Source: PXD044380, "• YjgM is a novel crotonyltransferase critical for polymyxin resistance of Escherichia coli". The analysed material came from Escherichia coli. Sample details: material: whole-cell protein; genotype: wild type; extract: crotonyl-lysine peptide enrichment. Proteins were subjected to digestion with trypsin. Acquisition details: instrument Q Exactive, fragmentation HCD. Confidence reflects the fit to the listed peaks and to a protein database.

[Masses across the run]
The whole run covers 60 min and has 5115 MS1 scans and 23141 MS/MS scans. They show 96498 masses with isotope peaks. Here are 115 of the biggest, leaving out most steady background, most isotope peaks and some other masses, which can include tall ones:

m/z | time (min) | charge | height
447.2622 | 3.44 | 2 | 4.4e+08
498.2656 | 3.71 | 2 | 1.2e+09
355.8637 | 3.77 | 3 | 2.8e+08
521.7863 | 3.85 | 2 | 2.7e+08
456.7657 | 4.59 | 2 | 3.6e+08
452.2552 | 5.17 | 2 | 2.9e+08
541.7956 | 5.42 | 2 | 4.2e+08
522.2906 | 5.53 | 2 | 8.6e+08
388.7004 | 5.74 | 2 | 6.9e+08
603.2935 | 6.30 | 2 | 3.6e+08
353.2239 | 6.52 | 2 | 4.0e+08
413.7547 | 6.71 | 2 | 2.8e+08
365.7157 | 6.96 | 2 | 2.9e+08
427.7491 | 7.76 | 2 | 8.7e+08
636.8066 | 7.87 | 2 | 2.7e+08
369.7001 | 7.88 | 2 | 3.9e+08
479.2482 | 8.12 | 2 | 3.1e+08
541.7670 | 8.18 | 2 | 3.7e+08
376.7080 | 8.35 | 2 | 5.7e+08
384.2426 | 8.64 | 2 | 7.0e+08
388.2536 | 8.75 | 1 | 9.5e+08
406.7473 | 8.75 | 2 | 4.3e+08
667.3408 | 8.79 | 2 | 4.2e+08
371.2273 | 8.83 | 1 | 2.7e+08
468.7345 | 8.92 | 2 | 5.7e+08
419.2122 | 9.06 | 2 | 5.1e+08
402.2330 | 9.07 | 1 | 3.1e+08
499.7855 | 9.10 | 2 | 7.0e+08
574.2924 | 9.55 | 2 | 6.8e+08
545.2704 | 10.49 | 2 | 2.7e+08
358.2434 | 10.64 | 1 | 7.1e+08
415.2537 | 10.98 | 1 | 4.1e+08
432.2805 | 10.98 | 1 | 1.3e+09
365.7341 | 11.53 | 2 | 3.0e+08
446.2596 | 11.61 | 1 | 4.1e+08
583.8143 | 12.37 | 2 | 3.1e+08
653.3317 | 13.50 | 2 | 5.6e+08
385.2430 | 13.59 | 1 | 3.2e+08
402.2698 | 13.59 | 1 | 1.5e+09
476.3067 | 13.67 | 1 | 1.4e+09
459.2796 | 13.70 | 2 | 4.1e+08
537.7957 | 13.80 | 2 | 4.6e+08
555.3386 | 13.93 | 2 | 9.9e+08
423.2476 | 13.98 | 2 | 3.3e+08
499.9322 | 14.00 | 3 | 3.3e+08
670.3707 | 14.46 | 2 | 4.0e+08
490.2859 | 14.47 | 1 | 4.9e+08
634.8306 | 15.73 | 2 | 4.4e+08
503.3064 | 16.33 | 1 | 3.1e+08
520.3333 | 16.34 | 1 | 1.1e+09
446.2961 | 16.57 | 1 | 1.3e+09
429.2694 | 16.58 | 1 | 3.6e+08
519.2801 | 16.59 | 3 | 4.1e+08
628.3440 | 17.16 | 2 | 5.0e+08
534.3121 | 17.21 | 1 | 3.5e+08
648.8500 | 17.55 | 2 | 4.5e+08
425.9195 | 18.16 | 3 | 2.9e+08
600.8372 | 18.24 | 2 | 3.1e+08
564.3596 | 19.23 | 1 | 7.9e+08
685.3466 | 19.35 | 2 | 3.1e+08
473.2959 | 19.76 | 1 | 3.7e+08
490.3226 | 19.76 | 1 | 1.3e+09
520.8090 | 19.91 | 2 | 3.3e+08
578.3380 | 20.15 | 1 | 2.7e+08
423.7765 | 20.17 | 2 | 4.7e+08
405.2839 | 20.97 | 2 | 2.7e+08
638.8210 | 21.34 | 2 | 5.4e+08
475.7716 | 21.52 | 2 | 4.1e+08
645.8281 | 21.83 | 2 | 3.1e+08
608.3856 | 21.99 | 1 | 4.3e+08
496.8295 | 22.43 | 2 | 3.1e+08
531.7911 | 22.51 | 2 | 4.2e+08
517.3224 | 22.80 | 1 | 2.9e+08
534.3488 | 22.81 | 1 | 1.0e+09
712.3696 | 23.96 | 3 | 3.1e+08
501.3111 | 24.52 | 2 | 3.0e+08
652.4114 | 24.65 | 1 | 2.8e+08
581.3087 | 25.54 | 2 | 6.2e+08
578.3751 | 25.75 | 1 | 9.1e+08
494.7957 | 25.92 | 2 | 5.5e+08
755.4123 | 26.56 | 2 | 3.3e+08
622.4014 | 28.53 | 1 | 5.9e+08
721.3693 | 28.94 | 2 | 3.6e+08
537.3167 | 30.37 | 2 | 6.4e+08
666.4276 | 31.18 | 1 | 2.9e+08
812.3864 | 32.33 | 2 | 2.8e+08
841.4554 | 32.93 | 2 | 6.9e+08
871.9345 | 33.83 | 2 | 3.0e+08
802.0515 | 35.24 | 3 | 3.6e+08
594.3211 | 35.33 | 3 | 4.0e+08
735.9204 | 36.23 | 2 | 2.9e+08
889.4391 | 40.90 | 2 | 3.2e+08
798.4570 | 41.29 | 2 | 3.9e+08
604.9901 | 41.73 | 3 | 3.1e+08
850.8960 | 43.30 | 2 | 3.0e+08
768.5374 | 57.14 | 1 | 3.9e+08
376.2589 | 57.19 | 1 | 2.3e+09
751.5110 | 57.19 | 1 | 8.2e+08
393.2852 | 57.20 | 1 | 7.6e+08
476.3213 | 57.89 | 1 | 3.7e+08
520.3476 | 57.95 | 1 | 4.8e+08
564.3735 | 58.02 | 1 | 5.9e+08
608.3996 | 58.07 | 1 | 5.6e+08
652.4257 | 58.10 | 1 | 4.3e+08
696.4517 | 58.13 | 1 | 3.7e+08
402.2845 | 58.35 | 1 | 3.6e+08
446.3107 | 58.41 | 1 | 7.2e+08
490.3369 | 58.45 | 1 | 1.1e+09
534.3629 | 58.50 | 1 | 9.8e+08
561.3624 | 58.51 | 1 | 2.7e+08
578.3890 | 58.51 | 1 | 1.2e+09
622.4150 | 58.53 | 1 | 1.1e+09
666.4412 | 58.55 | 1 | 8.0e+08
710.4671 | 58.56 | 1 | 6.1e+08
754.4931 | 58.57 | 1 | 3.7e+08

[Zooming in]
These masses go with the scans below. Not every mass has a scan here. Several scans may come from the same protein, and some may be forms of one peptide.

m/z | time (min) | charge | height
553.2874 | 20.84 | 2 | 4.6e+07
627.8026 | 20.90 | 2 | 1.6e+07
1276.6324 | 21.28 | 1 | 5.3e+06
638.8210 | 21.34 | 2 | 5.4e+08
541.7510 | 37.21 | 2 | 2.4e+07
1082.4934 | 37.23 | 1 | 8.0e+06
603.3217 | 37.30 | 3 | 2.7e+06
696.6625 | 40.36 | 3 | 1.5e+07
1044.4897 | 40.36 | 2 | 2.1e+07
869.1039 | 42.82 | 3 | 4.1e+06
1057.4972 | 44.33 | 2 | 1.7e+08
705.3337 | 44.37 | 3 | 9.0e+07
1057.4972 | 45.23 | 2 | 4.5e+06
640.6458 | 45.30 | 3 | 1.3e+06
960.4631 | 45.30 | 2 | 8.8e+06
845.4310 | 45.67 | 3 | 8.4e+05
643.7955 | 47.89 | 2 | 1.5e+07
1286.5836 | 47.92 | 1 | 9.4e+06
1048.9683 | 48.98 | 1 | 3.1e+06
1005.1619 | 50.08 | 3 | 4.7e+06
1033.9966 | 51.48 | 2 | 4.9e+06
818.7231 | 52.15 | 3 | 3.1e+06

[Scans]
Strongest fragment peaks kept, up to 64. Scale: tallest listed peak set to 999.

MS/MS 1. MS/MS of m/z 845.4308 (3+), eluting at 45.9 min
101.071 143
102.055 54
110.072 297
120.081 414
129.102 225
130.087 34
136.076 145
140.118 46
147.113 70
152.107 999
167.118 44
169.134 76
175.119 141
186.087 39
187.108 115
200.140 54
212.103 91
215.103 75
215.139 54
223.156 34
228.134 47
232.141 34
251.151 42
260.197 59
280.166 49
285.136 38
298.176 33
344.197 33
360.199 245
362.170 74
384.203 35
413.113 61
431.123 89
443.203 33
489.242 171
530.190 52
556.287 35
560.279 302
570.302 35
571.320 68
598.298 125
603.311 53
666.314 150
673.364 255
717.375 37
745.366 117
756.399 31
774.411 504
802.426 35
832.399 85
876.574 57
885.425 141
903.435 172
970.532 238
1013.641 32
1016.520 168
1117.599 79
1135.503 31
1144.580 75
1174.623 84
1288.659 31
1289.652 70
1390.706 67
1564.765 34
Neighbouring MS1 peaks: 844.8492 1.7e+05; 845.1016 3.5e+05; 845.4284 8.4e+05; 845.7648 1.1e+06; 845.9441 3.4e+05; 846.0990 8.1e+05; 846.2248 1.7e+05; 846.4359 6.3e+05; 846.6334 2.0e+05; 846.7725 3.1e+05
Annotation:
175.119,y1
360.199,y3
489.242,y4
560.279,y5
673.364,y6
774.411,y7
970.532,y8
1117.599,y9
1174.623,y10
1289.652,y11
1390.706,y12
215.103,b2
362.170,b3
598.298,b5
745.366,b6
832.399,b7
903.435,b8
1016.520,b9
1144.580,b10
756.399,y7-H2O
885.425,b8-H2O
187.108,a2
570.302,a5
717.375,a6
186.087,GQ internal
215.139,TL internal
280.166,K[+68.0262]T-H2O internal
285.136,HF internal
298.176,K[+68.0262]T internal
344.197,FK[+68.0262] internal
384.203,FVH internal
443.203,HFSA internal
101.071,imm Q
102.055,imm E
110.072,imm H
120.081,imm F
Proposed peptide: DVFVHFSAIQTN[+0.9840]GFK[+68.0262]TLAEGQR, highly likely
From: Cold shock-like protein CspE (cspE, P0A974)

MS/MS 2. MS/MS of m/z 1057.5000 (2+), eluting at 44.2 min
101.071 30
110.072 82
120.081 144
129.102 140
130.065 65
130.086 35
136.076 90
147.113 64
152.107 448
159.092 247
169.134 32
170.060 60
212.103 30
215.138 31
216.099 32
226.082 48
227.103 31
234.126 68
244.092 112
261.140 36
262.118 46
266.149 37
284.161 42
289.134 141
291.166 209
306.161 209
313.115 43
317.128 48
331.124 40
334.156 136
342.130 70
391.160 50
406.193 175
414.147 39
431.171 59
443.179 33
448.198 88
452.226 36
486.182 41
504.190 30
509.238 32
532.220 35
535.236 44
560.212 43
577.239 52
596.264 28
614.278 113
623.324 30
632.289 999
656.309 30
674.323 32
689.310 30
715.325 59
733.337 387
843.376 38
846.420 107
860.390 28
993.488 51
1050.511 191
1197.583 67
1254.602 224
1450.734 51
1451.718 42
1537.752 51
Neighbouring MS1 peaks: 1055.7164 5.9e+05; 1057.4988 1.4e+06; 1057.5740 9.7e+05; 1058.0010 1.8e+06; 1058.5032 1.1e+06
Annotation:
147.113,y1
291.166,y3
406.193,y4
535.236,y5
632.289,y6
733.337,y7
846.420,y8
993.488,y9
1050.511,y10
1197.583,y11
1254.602,y12
1450.734,y13
1537.752,y14
334.156,b2
448.198,b3
577.239,b4
860.390,b6
129.102,y1-H2O
130.086,y1-NH3
614.278,y6-H2O
715.325,y7-H2O
431.171,b3-NH3
560.212,b4-NH3
843.376,b6-NH3
306.161,a2
215.138,IT internal
216.099,NE-CO internal
226.082,NE-H2O internal
227.103,PE internal
234.126,FN-CO internal
244.092,NE internal
262.118,FN internal
266.149,SK[+68.0262]-H2O internal
284.161,SK[+68.0262] internal
313.115,NES-H2O internal
331.124,NES internal
342.130,PED internal
391.160,FNE internal
443.179,TPED internal
486.182,PEDGS internal
120.081,imm F
159.092,imm W
Proposed peptide: WFNESK[+68.0262]GFGFITPEDGSK, almost certain
From: Cold shock-like protein CspE (cspE, P0A974)

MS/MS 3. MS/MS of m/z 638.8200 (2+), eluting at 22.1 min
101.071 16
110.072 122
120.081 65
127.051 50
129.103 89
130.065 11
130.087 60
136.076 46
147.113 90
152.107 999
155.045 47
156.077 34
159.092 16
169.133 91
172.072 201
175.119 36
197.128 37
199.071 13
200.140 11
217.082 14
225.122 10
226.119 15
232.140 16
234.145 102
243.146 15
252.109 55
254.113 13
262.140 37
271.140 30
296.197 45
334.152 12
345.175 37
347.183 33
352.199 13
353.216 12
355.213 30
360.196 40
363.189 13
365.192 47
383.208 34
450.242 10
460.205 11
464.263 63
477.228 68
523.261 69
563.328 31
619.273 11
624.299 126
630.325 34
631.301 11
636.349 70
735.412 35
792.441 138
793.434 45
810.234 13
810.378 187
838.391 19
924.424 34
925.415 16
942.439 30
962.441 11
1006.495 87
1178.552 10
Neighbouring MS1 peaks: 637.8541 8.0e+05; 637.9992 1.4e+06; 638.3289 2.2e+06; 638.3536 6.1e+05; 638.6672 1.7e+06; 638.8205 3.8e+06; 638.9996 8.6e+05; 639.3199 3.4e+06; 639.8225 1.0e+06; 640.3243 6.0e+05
Annotation:
147.113,y1
234.145,y2
363.189,y3
477.228,y4
624.299,y5
810.378,y6
1006.495,y7
172.072,b2
271.140,b3
129.103,y1-H2O
130.087,y1-NH3
345.175,y3-H2O
460.205,y4-NH3
155.045,b2-NH3
254.113,b3-NH3
243.146,a3
120.081,imm F
159.092,imm W
Proposed peptide: GNVK[+68.0262]WFNESK, almost certain
From: Cold shock-like protein CspE (cspE, P0A974)

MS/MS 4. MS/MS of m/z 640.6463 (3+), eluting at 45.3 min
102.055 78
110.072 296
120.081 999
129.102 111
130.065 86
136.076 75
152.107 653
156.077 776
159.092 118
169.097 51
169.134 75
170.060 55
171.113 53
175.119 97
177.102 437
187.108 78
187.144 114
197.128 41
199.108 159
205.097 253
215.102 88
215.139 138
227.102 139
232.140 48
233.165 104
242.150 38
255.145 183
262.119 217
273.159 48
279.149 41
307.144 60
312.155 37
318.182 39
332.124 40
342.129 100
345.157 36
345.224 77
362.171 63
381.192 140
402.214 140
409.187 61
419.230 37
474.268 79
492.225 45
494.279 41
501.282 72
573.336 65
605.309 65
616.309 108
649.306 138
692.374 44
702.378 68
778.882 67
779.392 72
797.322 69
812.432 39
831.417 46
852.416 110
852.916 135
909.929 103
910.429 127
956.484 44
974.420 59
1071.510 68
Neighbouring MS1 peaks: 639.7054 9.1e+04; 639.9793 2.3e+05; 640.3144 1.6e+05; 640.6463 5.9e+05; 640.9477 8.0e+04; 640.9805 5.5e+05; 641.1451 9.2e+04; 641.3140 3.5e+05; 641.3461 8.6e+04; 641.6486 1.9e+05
Annotation:
156.077,y1
255.145,y2
402.214,y3
501.282,y4
616.309,y5
812.432,y6
956.484,y8
1071.510,y9
649.306,y11(2+)
205.097,b2
262.119,b3
409.187,b4
605.309,b6-H2O
177.102,a2
381.192,a4
171.113,TP-CO internal
187.108,DV-CO internal
187.144,IT-CO internal
197.128,IT-H2O internal
199.108,TP internal
215.102,DV internal
215.139,IT internal
227.102,PE internal
312.155,K[+68.0262]D internal
318.182,GFI internal
342.129,PED internal
362.171,DVF internal
419.230,GFIT internal
102.055,imm E
110.072,imm H
120.081,imm F
Proposed peptide: GFGFITPEDGSK[+68.0262]DVFVH, highly likely
From: Cold shock-like protein CspE (cspE, P0A974)

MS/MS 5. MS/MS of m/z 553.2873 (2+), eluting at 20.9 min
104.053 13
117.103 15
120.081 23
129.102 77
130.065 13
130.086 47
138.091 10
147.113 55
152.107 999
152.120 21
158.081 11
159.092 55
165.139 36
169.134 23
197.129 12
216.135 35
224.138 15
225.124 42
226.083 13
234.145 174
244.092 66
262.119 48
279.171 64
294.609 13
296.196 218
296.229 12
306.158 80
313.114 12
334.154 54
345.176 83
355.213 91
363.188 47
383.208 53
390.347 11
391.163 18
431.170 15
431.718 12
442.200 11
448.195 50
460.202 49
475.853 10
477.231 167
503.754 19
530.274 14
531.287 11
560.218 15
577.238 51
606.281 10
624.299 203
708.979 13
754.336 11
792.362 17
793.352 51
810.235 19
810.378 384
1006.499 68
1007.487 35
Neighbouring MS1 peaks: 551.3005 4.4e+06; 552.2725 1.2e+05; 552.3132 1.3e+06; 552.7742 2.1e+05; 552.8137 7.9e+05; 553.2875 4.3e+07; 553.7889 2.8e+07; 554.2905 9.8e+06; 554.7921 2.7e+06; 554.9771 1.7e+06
Relative to scan 3, the neutral mass is about 171.07 Da lighter. Shared peaks include that scan's y1, y2, y3, y4, y5, y6 and y7.
Annotation:
147.113,y1
234.145,y2
363.188,y3
477.231,y4
624.299,y5
810.378,y6
1006.499,y7
503.754,y7(2+)
296.196,b2
129.102,y1-H2O
130.086,y1-NH3
216.135,y2-H2O
345.176,y3-H2O
460.202,y4-NH3
792.362,y6-H2O
793.352,y6-NH3
279.171,b2-NH3
226.083,NE-H2O internal
244.092,NE internal
262.119,FN internal
306.158,WF-CO internal
334.154,WF internal
355.213,K[+68.0262]W-CO internal
383.208,K[+68.0262]W internal
391.163,FNE internal
448.195,WFN internal
530.274,K[+68.0262]WF internal
577.238,WFNE internal
120.081,imm F
159.092,imm W
Proposed peptide: VK[+68.0262]WFNESK, highly likely
From: Cold shock-like protein CspE (cspE, P0A974) (or a close relative)

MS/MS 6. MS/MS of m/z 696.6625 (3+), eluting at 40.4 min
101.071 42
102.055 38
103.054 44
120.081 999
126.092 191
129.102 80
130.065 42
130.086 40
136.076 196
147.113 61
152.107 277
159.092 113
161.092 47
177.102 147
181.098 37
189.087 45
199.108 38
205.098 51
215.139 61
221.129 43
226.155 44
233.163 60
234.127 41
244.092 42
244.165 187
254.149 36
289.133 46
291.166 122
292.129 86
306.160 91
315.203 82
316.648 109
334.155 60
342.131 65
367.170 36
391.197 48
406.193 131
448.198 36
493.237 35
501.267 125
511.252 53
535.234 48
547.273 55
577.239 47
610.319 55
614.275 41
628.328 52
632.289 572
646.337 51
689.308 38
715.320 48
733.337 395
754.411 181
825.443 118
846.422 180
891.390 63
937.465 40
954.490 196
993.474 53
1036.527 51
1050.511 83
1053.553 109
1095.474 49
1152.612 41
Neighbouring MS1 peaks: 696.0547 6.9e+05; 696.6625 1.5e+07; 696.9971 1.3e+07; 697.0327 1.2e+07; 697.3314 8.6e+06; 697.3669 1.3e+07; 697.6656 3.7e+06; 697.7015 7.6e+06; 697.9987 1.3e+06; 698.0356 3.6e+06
Relative to scan 2, this peptide measures about 26.02 Da lighter. Shared peaks include scan 2's y1, y3, y4, y5, y6, y7, y8 and y10.
Annotation:
147.113,y1
291.166,y3
406.193,y4
535.234,y5
632.289,y6
316.648,y6(2+)
733.337,y7
367.170,y7(2+)
846.422,y8
1050.511,y10
334.155,b2
448.198,b3
577.239,b4
891.390,b7
129.102,y1-H2O
130.086,y1-NH3
614.275,y6-H2O
715.320,y7-H2O
306.160,a2
177.102,GF-CO internal
181.098,TP-H2O internal
199.108,TP internal
205.098,GF internal
215.139,IT internal
244.092,NE internal
342.131,PED internal
102.055,imm E
120.081,imm F
126.092,imm K(ac)-NH3
159.092,imm W
Proposed peptide: WFNESK[+42.0106]GFGFITPEDGSK, highly likely
From: Cold shock-like protein CspE (cspE, P0A974)

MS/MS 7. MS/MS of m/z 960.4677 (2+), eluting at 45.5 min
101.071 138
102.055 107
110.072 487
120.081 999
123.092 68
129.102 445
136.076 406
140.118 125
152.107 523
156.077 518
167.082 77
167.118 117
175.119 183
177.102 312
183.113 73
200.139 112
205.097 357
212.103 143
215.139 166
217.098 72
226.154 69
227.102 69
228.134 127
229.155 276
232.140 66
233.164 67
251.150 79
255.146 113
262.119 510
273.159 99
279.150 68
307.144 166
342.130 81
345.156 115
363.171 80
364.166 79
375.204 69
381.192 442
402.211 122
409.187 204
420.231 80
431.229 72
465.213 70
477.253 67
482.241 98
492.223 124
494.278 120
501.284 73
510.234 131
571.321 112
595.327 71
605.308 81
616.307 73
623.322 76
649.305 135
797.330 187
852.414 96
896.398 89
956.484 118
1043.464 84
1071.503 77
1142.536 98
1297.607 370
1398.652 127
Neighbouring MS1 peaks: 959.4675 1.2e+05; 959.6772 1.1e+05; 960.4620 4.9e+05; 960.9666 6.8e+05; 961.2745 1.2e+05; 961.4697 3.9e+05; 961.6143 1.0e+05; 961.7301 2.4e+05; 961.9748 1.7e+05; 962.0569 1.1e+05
Same neutral mass as scan 4, at another charge and at about the same time. Recurring here: that scan's y1, y2, y3, y4, y5, y8, y9 and y11(2+).
Annotation:
156.077,y1
255.146,y2
402.211,y3
501.284,y4
616.307,y5
956.484,y8
1071.503,y9
1297.607,y11
649.305,y11(2+)
1398.652,y12
205.097,b2
262.119,b3
409.187,b4
623.322,b6
605.308,b6-H2O
177.102,a2
381.192,a4
595.327,a6
215.139,IT internal
227.102,PE internal
342.130,PED internal
102.055,imm E
110.072,imm H
120.081,imm F
Proposed peptide: GFGFITPEDGSK[+68.0262]DVFVH, highly likely
From: Cold shock-like protein CspE (cspE, P0A974)

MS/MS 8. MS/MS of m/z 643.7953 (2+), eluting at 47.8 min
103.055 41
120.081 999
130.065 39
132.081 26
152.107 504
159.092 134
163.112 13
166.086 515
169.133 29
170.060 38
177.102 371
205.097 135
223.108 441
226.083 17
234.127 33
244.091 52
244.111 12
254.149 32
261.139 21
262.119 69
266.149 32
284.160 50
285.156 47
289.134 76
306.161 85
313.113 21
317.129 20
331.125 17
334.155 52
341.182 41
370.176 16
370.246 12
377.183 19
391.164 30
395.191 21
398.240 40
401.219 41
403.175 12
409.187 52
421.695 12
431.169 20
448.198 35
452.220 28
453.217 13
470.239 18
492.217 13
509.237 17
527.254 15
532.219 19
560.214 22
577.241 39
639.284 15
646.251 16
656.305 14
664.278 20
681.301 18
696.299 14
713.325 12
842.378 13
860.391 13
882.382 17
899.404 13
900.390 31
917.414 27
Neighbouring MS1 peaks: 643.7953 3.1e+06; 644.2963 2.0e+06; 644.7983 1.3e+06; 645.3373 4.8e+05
Against scan 2, this peptide measures about 827.41 Da lighter. Shared peaks include scan 2's b2, b3, b4 and b6. Shifted by that mass: that scan's y10 to 223.108 (y2 here), y11 to 370.176 (y3 here).
Annotation:
166.086,y1
223.108,y2
370.176,y3
334.155,b2
448.198,b3
577.241,b4
664.278,b5
860.391,b6
917.414,b7
205.097,y2-H2O
409.187,y4-H2O
431.169,b3-NH3
560.214,b4-NH3
842.378,b6-H2O
421.695,b6-H2O(2+)
899.404,b7-H2O
900.390,b7-NH3
306.161,a2
226.083,NE-H2O internal
244.091,NE internal
254.149,K[+68.0262]G internal
262.119,FN internal
266.149,SK[+68.0262]-H2O internal
284.160,SK[+68.0262] internal
313.113,NES-H2O internal
331.125,NES internal
341.182,SK[+68.0262]G internal
391.164,FNE internal
401.219,K[+68.0262]GF internal
120.081,imm F
159.092,imm W
Proposed peptide: WFNESK[+68.0262]GFGF, highly likely
From: Cold shock-like protein CspE (cspE, P0A974) (or a close relative)

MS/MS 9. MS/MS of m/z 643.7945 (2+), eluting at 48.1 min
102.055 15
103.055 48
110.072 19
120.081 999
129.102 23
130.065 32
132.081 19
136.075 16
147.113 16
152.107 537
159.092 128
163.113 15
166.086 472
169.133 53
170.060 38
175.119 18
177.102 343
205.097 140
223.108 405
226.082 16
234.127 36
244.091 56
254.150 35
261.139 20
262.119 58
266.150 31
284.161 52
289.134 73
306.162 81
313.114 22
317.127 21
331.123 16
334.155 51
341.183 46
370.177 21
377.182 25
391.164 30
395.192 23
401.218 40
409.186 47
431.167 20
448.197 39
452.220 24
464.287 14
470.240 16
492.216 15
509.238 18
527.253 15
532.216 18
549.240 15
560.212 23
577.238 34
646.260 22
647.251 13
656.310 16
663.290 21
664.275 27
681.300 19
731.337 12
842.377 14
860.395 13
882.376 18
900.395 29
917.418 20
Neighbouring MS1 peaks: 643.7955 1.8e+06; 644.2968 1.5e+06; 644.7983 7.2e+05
Same precursor as scan 8 and at about the same time. Shared peaks include scan 8's b3, b4, b5, b6, b7, y1, y2 and y3.
Annotation:
166.086,y1
223.108,y2
370.177,y3
334.155,b2
448.197,b3
577.238,b4
664.275,b5
860.395,b6
917.418,b7
205.097,y2-H2O
409.186,y4-H2O
560.212,b4-NH3
646.260,b5-H2O
647.251,b5-NH3
842.377,b6-H2O
900.395,b7-NH3
306.162,a2
226.082,NE-H2O internal
244.091,NE internal
254.150,K[+68.0262]G internal
262.119,FN internal
266.150,SK[+68.0262]-H2O internal
284.161,SK[+68.0262] internal
313.114,NES-H2O internal
331.123,NES internal
341.183,SK[+68.0262]G internal
391.164,FNE internal
401.218,K[+68.0262]GF internal
102.055,imm E
120.081,imm F
159.092,imm W
Proposed peptide: WFNESK[+68.0262]GFGF, highly likely
From: Cold shock-like protein CspE (cspE, P0A974) (or a close relative)

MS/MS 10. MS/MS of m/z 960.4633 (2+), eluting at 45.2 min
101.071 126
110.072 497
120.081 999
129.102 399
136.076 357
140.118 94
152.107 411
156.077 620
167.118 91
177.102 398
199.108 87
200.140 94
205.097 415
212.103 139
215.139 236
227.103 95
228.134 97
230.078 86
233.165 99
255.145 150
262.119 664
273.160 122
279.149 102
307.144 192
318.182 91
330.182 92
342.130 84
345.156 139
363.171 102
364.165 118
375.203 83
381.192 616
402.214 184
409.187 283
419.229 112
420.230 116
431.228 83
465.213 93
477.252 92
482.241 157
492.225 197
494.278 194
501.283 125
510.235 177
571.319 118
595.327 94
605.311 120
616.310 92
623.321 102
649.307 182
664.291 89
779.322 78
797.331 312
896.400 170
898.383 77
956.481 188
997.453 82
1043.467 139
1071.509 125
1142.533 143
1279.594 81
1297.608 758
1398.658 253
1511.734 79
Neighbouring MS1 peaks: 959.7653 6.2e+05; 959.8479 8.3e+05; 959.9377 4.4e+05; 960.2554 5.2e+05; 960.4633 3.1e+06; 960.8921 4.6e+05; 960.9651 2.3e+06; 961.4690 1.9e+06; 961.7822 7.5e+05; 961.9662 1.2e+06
Same neutral mass as scan 4, in a different charge state and at about the same time. Shared peaks include scan 4's y1, y2, y3, y4, y5, y8, y9 and y11(2+).
Annotation:
156.077,y1
255.145,y2
402.214,y3
501.283,y4
616.310,y5
956.481,y8
1071.509,y9
1297.608,y11
649.307,y11(2+)
1398.658,y12
1511.734,y13
205.097,b2
262.119,b3
409.187,b4
623.321,b6
1279.594,y11-H2O
605.311,b6-H2O
177.102,a2
381.192,a4
595.327,a6
199.108,TP internal
215.139,IT internal
227.103,PE internal
318.182,GFI internal
342.130,PED internal
419.229,GFIT internal
110.072,imm H
120.081,imm F
Proposed peptide: GFGFITPEDGSK[+68.0262]DVFVH, highly likely
From: Cold shock-like protein CspE (cspE, P0A974)

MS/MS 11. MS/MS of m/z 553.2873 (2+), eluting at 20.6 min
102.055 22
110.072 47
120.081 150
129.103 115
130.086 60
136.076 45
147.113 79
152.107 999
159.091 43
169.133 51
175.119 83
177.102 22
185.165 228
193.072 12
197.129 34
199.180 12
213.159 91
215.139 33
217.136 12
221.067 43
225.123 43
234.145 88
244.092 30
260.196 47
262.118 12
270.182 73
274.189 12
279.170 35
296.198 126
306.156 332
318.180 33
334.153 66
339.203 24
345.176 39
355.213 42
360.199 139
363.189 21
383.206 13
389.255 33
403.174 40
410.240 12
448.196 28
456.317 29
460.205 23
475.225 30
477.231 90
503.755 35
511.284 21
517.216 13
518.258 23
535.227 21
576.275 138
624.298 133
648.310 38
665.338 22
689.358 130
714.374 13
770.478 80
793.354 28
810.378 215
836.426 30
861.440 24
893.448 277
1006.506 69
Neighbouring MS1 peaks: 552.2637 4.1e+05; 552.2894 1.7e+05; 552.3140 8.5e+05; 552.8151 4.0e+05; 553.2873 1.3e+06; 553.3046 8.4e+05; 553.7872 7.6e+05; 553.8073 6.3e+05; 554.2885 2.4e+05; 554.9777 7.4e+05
Same precursor as scan 5 and at about the same time. The peaks in common include that scan's y1, y2, y3, y4, y5, y6, y7 and y7(2+).
Annotation:
147.113,y1
234.145,y2
363.189,y3
477.231,y4
624.298,y5
810.378,y6
1006.506,y7
503.755,y7(2+)
296.198,b2
129.103,y1-H2O
130.086,y1-NH3
345.176,y3-H2O
460.205,y4-NH3
793.354,y6-NH3
279.170,b2-NH3
448.196,WFN internal
102.055,imm E
120.081,imm F
159.091,imm W
Proposed peptide: VK[+68.0262]WFNESK, highly likely
From: Cold shock-like protein CspE (cspE, P0A974) (or a close relative)

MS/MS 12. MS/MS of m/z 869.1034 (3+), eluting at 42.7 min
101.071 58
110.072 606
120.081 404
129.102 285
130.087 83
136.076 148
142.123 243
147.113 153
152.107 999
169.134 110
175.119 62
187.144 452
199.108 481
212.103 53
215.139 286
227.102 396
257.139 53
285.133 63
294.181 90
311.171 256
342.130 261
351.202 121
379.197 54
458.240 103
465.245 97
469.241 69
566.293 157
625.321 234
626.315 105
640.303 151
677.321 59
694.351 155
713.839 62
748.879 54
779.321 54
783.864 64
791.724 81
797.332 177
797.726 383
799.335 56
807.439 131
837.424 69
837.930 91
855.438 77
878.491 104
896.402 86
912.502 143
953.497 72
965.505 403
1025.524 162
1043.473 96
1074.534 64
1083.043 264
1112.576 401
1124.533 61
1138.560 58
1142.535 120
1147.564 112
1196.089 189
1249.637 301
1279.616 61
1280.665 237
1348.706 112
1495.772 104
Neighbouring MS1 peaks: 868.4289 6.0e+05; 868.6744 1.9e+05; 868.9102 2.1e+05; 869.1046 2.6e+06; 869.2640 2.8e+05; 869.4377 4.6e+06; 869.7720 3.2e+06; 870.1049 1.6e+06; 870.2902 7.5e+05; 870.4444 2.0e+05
Annotation:
147.113,y1
294.181,y2
351.202,y3
465.245,y4
566.293,y5
694.351,y6
807.439,y7
965.505,y9
1112.576,y10
1249.637,y11
625.321,y11(2+)
1348.706,y12
1495.772,y13
855.438,y15(2+)
953.497,y16(2+)
1025.524,y18(2+)
1083.043,y19(2+)
1147.564,y20(2+)
1196.089,y21(2+)
797.726,y21(3+)
215.139,b2
129.102,y1-H2O
130.087,y1-NH3
677.321,y6-NH3
1074.534,y19-NH3(2+)
1138.560,y20-H2O(2+)
187.144,a2
199.108,TP internal
227.102,PE internal
257.139,HF-CO internal
285.133,HF internal
342.130,PED internal
101.071,imm Q
110.072,imm H
120.081,imm F
Proposed peptide: ITPEDGSK[+68.0262]DVFVHFSAIQTNGFK, highly likely
From: Cold shock-like protein CspE (cspE, P0A974)

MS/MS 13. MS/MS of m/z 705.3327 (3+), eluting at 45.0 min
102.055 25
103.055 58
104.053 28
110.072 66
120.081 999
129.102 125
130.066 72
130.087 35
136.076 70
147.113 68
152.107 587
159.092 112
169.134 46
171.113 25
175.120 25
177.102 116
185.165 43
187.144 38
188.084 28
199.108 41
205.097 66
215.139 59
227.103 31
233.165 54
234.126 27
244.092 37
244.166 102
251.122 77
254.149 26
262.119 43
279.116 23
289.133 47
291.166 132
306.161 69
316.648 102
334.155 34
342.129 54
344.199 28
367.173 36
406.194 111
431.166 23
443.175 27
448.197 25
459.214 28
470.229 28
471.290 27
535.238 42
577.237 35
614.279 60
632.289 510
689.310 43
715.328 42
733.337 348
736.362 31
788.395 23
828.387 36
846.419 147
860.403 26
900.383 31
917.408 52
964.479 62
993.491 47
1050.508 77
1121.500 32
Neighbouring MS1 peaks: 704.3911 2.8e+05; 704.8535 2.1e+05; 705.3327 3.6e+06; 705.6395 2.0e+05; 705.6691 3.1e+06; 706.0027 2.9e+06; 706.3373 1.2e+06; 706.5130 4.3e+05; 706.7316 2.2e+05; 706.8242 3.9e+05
Same neutral mass as scan 2, in a different charge state. Shared peaks include scan 2's y3, y4, y5, y6, y7, y8, y9 and y10.
Annotation:
147.113,y1
291.166,y3
406.194,y4
535.238,y5
632.289,y6
316.648,y6(2+)
733.337,y7
367.173,y7(2+)
846.419,y8
993.491,y9
1050.508,y10
334.155,b2
448.197,b3
577.237,b4
860.403,b6
917.408,b7
459.214,b7(2+)
1121.500,b9
129.102,y1-H2O
130.087,y1-NH3
614.279,y6-H2O
715.328,y7-H2O
431.166,b3-NH3
900.383,b7-NH3
306.161,a2
171.113,TP-CO internal
177.102,GF-CO internal
187.144,IT-CO internal
199.108,TP internal
205.097,GF internal
215.139,IT internal
227.103,PE internal
234.126,FN-CO internal
244.092,NE internal
254.149,K[+68.0262]G internal
262.119,FN internal
342.129,PED internal
443.175,TPED internal
102.055,imm E
120.081,imm F
159.092,imm W
Proposed peptide: WFNESK[+68.0262]GFGFITPEDGSK, almost certain
From: Cold shock-like protein CspE (cspE, P0A974)

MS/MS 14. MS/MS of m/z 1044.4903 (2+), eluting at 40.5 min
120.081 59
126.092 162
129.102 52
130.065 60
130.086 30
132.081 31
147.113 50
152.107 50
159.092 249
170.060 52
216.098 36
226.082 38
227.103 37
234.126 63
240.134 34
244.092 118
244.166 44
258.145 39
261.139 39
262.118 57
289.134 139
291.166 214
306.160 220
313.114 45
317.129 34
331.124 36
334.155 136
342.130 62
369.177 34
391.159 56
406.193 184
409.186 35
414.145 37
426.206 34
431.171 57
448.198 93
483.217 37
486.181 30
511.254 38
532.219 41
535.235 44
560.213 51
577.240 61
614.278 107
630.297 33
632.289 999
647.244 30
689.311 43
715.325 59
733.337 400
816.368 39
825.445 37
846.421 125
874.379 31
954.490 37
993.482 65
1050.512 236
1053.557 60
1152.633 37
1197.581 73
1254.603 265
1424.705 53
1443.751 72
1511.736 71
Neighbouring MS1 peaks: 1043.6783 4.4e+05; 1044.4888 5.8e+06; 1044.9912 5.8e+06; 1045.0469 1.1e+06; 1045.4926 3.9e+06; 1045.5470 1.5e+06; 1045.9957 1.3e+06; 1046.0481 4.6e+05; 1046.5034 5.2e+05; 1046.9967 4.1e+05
The same neutral mass as scan 6, at another charge and at about the same time. The peaks in common include scan 6's y1, y3, y4, y5, y6, y7, y8 and y10.
Annotation:
147.113,y1
291.166,y3
406.193,y4
535.235,y5
632.289,y6
733.337,y7
846.421,y8
993.482,y9
1050.512,y10
1197.581,y11
1254.603,y12
1424.705,y13
1511.736,y14
334.155,b2
448.198,b3
577.240,b4
129.102,y1-H2O
130.086,y1-NH3
614.278,y6-H2O
715.325,y7-H2O
431.171,b3-NH3
560.213,b4-NH3
647.244,b5-NH3
816.368,b6-H2O
874.379,b7-NH3
306.160,a2
216.098,NE-CO internal
226.082,NE-H2O internal
227.103,PE internal
240.134,SK[+42.0106]-H2O internal
244.092,NE internal
258.145,SK[+42.0106] internal
262.118,FN internal
313.114,NES-H2O internal
331.124,NES internal
342.130,PED internal
391.159,FNE internal
409.186,GFGF internal
486.181,PEDGS internal
120.081,imm F
126.092,imm K(ac)-NH3
159.092,imm W
Proposed peptide: WFNESK[+42.0106]GFGFITPEDGSK, highly likely
From: Cold shock-like protein CspE (cspE, P0A974)

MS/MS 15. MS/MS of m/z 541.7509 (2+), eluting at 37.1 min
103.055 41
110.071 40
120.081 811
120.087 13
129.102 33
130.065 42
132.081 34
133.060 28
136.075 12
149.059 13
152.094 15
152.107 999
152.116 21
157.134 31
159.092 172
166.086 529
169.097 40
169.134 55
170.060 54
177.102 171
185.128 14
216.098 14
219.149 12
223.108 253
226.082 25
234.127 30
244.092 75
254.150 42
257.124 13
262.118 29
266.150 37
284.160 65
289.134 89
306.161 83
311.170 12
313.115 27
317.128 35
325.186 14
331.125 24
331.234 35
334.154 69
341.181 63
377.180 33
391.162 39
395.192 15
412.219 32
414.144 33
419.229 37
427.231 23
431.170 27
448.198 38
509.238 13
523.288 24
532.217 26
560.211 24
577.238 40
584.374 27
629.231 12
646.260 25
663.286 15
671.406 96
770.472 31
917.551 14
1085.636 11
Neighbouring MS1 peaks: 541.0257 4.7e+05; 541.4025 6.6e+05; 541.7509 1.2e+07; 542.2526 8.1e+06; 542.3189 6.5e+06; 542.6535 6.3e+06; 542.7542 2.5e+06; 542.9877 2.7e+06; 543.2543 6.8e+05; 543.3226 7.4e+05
Compared with scan 9, the neutral mass is about 204.09 Da lighter. Shared peaks include scan 9's b2, b3, b4, y1 and y2.
Annotation:
166.086,y1
223.108,y2
419.229,y3
334.154,b2
448.198,b3
577.238,b4
431.170,b3-NH3
560.211,b4-NH3
646.260,b5-H2O
306.161,a2
216.098,NE-CO internal
226.082,NE-H2O internal
244.092,NE internal
254.150,K[+68.0262]G internal
262.118,FN internal
266.150,SK[+68.0262]-H2O internal
284.160,SK[+68.0262] internal
313.115,NES-H2O internal
331.125,NES internal
341.181,SK[+68.0262]G internal
391.162,FNE internal
120.081,imm F
159.092,imm W
Proposed peptide: WFNESK[+68.0262]GF, highly likely
From: Cold shock-like protein CspE (cspE, P0A974) (or a close relative)

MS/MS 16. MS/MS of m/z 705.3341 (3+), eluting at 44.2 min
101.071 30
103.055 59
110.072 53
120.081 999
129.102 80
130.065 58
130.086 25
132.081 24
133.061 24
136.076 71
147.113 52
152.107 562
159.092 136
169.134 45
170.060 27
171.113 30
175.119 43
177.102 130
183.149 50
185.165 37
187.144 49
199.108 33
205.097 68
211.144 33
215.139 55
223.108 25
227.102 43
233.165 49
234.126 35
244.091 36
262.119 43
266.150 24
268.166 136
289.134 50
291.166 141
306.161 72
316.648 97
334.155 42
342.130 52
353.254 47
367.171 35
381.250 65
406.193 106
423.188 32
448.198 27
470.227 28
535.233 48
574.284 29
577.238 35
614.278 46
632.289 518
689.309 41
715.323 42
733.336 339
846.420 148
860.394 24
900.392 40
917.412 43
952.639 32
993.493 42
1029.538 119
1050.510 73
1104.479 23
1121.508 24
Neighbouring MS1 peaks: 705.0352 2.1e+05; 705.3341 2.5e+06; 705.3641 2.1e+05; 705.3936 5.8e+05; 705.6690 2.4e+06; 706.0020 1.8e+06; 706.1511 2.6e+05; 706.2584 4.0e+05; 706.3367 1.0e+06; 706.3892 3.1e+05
Same precursor as scan 13. Shared peaks include that scan's y5, y6, y6(2+), y7, y7(2+), y8, y9 and y10.
Annotation:
147.113,y1
291.166,y3
406.193,y4
535.233,y5
632.289,y6
316.648,y6(2+)
733.336,y7
367.171,y7(2+)
846.420,y8
993.493,y9
1050.510,y10
334.155,b2
448.198,b3
577.238,b4
860.394,b6
917.412,b7
1121.508,b9
129.102,y1-H2O
130.086,y1-NH3
614.278,y6-H2O
715.323,y7-H2O
900.392,b7-NH3
1104.479,b9-NH3
306.161,a2
171.113,TP-CO internal
177.102,GF-CO internal
187.144,IT-CO internal
199.108,TP internal
205.097,GF internal
215.139,IT internal
227.102,PE internal
234.126,FN-CO internal
244.091,NE internal
262.119,FN internal
342.130,PED internal
470.227,ESK[+68.0262]G internal
120.081,imm F
159.092,imm W
Proposed peptide: WFNESK[+68.0262]GFGFITPEDGSK, almost certain
From: Cold shock-like protein CspE (cspE, P0A974)

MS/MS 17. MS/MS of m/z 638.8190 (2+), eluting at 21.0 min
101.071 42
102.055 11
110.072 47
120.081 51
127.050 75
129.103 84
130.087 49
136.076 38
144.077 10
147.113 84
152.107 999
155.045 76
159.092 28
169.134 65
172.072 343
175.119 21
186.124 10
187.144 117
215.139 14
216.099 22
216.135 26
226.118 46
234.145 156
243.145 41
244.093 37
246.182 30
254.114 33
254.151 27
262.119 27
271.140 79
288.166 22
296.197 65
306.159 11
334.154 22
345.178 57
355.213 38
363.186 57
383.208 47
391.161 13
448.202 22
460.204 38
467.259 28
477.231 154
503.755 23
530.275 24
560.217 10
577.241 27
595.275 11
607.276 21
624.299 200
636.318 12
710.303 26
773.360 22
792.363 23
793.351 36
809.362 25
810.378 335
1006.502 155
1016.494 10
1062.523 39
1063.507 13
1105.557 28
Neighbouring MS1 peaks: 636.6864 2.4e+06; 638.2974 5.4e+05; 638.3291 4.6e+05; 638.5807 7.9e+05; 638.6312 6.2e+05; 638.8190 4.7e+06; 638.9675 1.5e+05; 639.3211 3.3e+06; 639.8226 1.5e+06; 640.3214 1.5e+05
The same precursor as scan 3. The peaks in common include scan 3's b3, y1, y2, y3, y4, y5, y6 and y7.
Annotation:
147.113,y1
234.145,y2
363.186,y3
477.231,y4
624.299,y5
810.378,y6
1006.502,y7
503.755,y7(2+)
172.072,b2
271.140,b3
467.259,b4
129.103,y1-H2O
130.087,y1-NH3
216.135,y2-H2O
345.178,y3-H2O
460.204,y4-NH3
607.276,y5-NH3
792.363,y6-H2O
793.351,y6-NH3
155.045,b2-NH3
254.114,b3-NH3
636.318,b5-NH3
144.077,a2
243.145,a3
216.099,NE-CO internal
244.093,NE internal
262.119,FN internal
296.197,VK[+68.0262] internal
306.159,WF-CO internal
334.154,WF internal
355.213,K[+68.0262]W-CO internal
383.208,K[+68.0262]W internal
391.161,FNE internal
530.275,K[+68.0262]WF internal
577.241,WFNE internal
102.055,imm E
120.081,imm F
159.092,imm W
Proposed peptide: GNVK[+68.0262]WFNESK, almost certain
From: Cold shock-like protein CspE (cspE, P0A974)

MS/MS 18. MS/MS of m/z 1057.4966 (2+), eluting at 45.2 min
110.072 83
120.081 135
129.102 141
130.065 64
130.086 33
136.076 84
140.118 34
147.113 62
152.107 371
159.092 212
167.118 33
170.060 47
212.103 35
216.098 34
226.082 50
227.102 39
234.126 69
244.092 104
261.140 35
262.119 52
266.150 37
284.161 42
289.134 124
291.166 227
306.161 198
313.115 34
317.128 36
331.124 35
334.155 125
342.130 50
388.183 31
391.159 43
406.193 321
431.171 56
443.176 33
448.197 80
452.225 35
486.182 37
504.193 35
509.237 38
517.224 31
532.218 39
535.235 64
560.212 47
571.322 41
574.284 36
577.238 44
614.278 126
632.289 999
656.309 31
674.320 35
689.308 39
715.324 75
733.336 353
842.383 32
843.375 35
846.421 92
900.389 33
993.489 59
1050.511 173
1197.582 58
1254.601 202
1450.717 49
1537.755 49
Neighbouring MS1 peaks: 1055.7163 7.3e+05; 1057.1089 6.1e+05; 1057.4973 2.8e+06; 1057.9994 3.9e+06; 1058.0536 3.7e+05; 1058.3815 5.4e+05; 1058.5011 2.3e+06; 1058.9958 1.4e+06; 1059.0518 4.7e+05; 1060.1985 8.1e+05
Same neutral mass as scan 16, at another charge. Shared peaks include that scan's y3, y4, y5, y6, y7, y8, y9 and y10.
Annotation:
147.113,y1
291.166,y3
406.193,y4
535.235,y5
632.289,y6
733.336,y7
846.421,y8
993.489,y9
1050.511,y10
1197.582,y11
1254.601,y12
1450.717,y13
1537.755,y14
334.155,b2
448.197,b3
577.238,b4
129.102,y1-H2O
130.086,y1-NH3
388.183,y4-H2O
517.224,y5-H2O
614.278,y6-H2O
715.324,y7-H2O
431.171,b3-NH3
560.212,b4-NH3
842.383,b6-H2O
843.375,b6-NH3
900.389,b7-NH3
306.161,a2
216.098,NE-CO internal
226.082,NE-H2O internal
227.102,PE internal
234.126,FN-CO internal
244.092,NE internal
262.119,FN internal
266.150,SK[+68.0262]-H2O internal
284.161,SK[+68.0262] internal
313.115,NES-H2O internal
331.124,NES internal
342.130,PED internal
391.159,FNE internal
443.176,TPED internal
486.182,PEDGS internal
120.081,imm F
159.092,imm W
Proposed peptide: WFNESK[+68.0262]GFGFITPEDGSK, almost certain
From: Cold shock-like protein CspE (cspE, P0A974)

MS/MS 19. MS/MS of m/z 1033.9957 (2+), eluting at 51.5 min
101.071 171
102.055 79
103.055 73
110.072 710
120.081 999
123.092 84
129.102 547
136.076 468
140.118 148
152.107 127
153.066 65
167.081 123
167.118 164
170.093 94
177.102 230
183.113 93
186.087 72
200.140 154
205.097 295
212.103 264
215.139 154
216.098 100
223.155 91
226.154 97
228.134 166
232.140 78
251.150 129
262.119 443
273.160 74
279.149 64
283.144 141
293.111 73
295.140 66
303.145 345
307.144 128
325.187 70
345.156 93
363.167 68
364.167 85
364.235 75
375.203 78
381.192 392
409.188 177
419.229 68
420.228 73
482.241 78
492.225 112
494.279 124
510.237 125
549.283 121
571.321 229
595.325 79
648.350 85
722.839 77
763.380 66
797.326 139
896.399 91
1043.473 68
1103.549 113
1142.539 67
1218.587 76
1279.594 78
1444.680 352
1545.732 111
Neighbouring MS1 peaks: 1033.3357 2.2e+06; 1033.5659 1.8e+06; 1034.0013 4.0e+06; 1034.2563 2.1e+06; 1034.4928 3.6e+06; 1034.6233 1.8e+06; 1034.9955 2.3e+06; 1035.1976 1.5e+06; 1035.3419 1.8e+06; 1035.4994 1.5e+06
Compared with scan 7, the neutral mass is about 147.06 Da heavier. Shared peaks include that scan's b2, b3 and b4. Moved by the same mass: that scan's y4 to 648.350 (y5 here), y5 to 763.380 (y6 here), y8 to 1103.549 (y9 here), y9 to 1218.587 (y10 here), y11 to 1444.680 (y12 here).
Annotation:
303.145,y2
549.283,y4
648.350,y5
763.380,y6
1103.549,y9
1218.587,y10
1444.680,y12
722.839,y12(2+)
1545.732,y13
205.097,b2
262.119,b3
409.188,b4
177.102,a2
381.192,a4
215.139,IT internal
419.229,GFIT internal
102.055,imm E
110.072,imm H
120.081,imm F
Proposed peptide: GFGFITPEDGSK[+68.0262]DVFVHF, highly likely
From: Cold shock-like protein CspE (cspE, P0A974)

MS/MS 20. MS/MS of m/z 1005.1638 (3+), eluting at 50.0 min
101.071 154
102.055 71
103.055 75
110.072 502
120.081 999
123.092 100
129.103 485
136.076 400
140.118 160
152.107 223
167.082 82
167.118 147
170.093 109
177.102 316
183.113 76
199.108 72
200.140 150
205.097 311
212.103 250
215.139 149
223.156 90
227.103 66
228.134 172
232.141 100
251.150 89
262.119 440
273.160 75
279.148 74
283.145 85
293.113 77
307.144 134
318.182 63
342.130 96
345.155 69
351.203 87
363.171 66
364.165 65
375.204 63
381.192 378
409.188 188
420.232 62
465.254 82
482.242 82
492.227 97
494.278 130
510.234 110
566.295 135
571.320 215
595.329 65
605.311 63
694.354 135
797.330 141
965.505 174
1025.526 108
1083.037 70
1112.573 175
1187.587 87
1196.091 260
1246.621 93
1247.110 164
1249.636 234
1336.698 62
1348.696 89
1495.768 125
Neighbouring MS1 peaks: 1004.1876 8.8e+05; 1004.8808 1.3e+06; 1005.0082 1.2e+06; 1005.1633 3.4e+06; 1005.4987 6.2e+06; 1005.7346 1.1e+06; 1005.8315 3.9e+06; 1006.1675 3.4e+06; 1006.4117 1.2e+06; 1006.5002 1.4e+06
Relative to scan 12, this peptide measures about 408.18 Da heavier. Shared peaks include scan 12's y9, y10, y11, y12, y13, y18(2+), y19(2+) and y21(2+).
Annotation:
351.203,y3
566.295,y5
694.354,y6
965.505,y9
1112.573,y10
1249.636,y11
1348.696,y12
1495.768,y13
1025.526,y18(2+)
1083.037,y19(2+)
1196.091,y21(2+)
1246.621,y22(2+)
205.097,b2
262.119,b3
409.188,b4
129.103,y1-H2O
605.311,b6-H2O
177.102,a2
381.192,a4
199.108,TP internal
215.139,IT internal
227.103,PE internal
318.182,GFI internal
342.130,PED internal
465.254,FGFI internal
101.071,imm Q
102.055,imm E
110.072,imm H
120.081,imm F
Proposed peptide: GFGFITPEDGSK[+68.0262]DVFVHFSAIQTNGFK, almost certain
From: Cold shock-like protein CspE (cspE, P0A974)

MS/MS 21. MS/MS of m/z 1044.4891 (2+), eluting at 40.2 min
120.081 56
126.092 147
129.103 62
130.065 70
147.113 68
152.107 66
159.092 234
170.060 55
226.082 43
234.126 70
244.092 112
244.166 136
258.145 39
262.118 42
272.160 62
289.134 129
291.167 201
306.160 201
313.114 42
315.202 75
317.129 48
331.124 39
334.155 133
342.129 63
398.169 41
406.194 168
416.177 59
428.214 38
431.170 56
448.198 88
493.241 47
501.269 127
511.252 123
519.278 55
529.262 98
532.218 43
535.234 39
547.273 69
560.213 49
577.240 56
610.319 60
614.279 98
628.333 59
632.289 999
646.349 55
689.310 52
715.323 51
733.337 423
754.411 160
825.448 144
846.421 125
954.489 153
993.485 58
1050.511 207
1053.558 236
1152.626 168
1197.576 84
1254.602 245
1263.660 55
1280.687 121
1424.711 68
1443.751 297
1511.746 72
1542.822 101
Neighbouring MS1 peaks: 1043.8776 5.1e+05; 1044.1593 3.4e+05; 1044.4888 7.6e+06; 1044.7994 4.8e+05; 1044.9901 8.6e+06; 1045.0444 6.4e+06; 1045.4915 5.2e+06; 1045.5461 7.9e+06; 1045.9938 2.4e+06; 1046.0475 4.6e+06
The same neutral mass as scan 6, at another charge and at about the same time. Shared peaks include that scan's y1, y3, y4, y5, y6, y7, y8 and y10.
Annotation:
147.113,y1
291.167,y3
406.194,y4
535.234,y5
632.289,y6
733.337,y7
846.421,y8
993.485,y9
1050.511,y10
1197.576,y11
1254.602,y12
1424.711,y13
1511.746,y14
334.155,b2
448.198,b3
577.240,b4
129.103,y1-H2O
614.279,y6-H2O
715.323,y7-H2O
431.170,b3-NH3
560.213,b4-NH3
306.160,a2
226.082,NE-H2O internal
234.126,FN-CO internal
244.092,NE internal
258.145,SK[+42.0106] internal
262.118,FN internal
313.114,NES-H2O internal
331.124,NES internal
342.129,PED internal
120.081,imm F
126.092,imm K(ac)-NH3
159.092,imm W
Proposed peptide: WFNESK[+42.0106]GFGFITPEDGSK, highly likely
From: Cold shock-like protein CspE (cspE, P0A974)

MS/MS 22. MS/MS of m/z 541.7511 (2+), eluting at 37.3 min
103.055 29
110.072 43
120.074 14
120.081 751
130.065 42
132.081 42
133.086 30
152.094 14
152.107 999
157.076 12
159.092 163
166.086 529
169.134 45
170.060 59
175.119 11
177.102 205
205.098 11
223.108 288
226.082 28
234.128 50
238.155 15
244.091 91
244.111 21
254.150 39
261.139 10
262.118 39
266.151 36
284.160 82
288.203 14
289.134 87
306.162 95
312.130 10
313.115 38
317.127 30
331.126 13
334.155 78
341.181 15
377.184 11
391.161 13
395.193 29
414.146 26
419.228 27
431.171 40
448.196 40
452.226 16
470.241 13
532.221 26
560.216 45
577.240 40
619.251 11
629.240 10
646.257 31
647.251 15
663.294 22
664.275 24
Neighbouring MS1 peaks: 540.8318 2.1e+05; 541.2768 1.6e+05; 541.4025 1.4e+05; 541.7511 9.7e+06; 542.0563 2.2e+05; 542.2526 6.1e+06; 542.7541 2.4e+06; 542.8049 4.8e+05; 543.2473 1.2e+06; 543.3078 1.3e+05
The same precursor as scan 15 and at about the same time. The peaks in common include that scan's b2, b3, b4, y1, y2 and y3.
Annotation:
166.086,y1
223.108,y2
419.228,y3
334.155,b2
448.196,b3
577.240,b4
664.275,b5
205.098,y2-H2O
431.171,b3-NH3
560.216,b4-NH3
646.257,b5-H2O
647.251,b5-NH3
306.162,a2
226.082,NE-H2O internal
244.091,NE internal
254.150,K[+68.0262]G internal
262.118,FN internal
266.151,SK[+68.0262]-H2O internal
284.160,SK[+68.0262] internal
313.115,NES-H2O internal
331.126,NES internal
341.181,SK[+68.0262]G internal
391.161,FNE internal
120.081,imm F
159.092,imm W
Proposed peptide: WFNESK[+68.0262]GF, highly likely
From: Cold shock-like protein CspE (cspE, P0A974) (or a close relative)

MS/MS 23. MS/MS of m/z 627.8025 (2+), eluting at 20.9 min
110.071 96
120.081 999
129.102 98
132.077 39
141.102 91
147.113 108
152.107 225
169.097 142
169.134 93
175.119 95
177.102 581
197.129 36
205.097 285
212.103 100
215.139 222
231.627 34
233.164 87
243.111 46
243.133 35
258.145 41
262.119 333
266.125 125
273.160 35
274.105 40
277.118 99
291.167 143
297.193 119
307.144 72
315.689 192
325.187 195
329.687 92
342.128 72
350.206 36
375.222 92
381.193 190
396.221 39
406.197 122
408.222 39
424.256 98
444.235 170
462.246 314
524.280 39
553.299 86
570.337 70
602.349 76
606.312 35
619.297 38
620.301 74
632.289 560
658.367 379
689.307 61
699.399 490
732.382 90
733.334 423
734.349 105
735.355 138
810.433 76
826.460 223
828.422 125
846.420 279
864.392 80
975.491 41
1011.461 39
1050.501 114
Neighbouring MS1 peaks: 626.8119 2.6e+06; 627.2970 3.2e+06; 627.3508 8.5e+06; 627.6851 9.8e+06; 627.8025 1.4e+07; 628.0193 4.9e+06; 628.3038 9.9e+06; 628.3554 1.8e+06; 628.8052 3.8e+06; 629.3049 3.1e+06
Compared with scan 10, this peptide measures about 665.32 Da lighter. The peaks in common include scan 10's b2 and b3. Moved by the same mass: that scan's y8 to 291.167 (y3 here), y9 to 406.197 (y4 here), y11 to 632.289 (y6 here), y12 to 733.334 (y7 here), y13 to 846.420 (y8 here).
Annotation:
147.113,y1
291.167,y3
406.197,y4
632.289,y6
733.334,y7
846.420,y8
1050.501,y10
205.097,b2
262.119,b3
129.102,y1-H2O
273.160,y3-H2O
177.102,a2
619.297,precursor-NH3(2+)
197.129,IT-H2O internal
215.139,IT internal
342.128,PED internal
120.081,imm F
Proposed peptide: GFGFITPEDGSK, almost certain
From: Cold shock-like protein CspE (cspE, P0A974)

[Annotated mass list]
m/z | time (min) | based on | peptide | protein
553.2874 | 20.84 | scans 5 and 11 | VK[+68.0262]WFNESK | cspE (or a close relative)
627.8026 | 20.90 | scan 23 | GFGFITPEDGSK | cspE
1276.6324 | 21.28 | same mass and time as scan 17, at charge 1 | GNVK[+68.0262]WFNESK | cspE
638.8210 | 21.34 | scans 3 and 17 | GNVK[+68.0262]WFNESK | cspE
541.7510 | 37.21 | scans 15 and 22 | WFNESK[+68.0262]GF | cspE (or a close relative)
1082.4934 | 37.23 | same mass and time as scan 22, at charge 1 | WFNESK[+68.0262]GF | cspE (or a close relative)
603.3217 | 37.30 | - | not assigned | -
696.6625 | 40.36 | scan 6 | WFNESK[+42.0106]GFGFITPEDGSK | cspE
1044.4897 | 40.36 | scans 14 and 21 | WFNESK[+42.0106]GFGFITPEDGSK | cspE
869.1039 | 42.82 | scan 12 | ITPEDGSK[+68.0262]DVFVHFSAIQTNGFK | cspE
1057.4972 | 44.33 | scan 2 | WFNESK[+68.0262]GFGFITPEDGSK | cspE
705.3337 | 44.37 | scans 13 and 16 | WFNESK[+68.0262]GFGFITPEDGSK | cspE
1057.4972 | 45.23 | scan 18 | WFNESK[+68.0262]GFGFITPEDGSK | cspE
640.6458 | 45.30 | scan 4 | GFGFITPEDGSK[+68.0262]DVFVH | cspE
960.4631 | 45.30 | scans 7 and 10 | GFGFITPEDGSK[+68.0262]DVFVH | cspE
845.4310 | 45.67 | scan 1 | DVFVHFSAIQTN[+0.9840]GFK[+68.0262]TLAEGQR | cspE
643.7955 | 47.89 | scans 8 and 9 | WFNESK[+68.0262]GFGF | cspE (or a close relative)
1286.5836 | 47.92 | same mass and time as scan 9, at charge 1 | WFNESK[+68.0262]GFGF | cspE (or a close relative)
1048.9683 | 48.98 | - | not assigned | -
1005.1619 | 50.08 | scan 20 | GFGFITPEDGSK[+68.0262]DVFVHFSAIQTNGFK | cspE
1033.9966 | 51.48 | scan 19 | GFGFITPEDGSK[+68.0262]DVFVHF | cspE
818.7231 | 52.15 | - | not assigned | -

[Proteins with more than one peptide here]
- Scans 1, 2, 3, 4, 5, 6, 7, 8, 9, 10, 11, 12, 13, 14, 15, 16, 17, 18, 19, 20, 21, 22 and 23: 11 peptides of Cold shock-like protein CspE (cspE, P0A974). These scans cover residues 6-49 of its 69 residues. 3 of the peptides could also come from a close relative.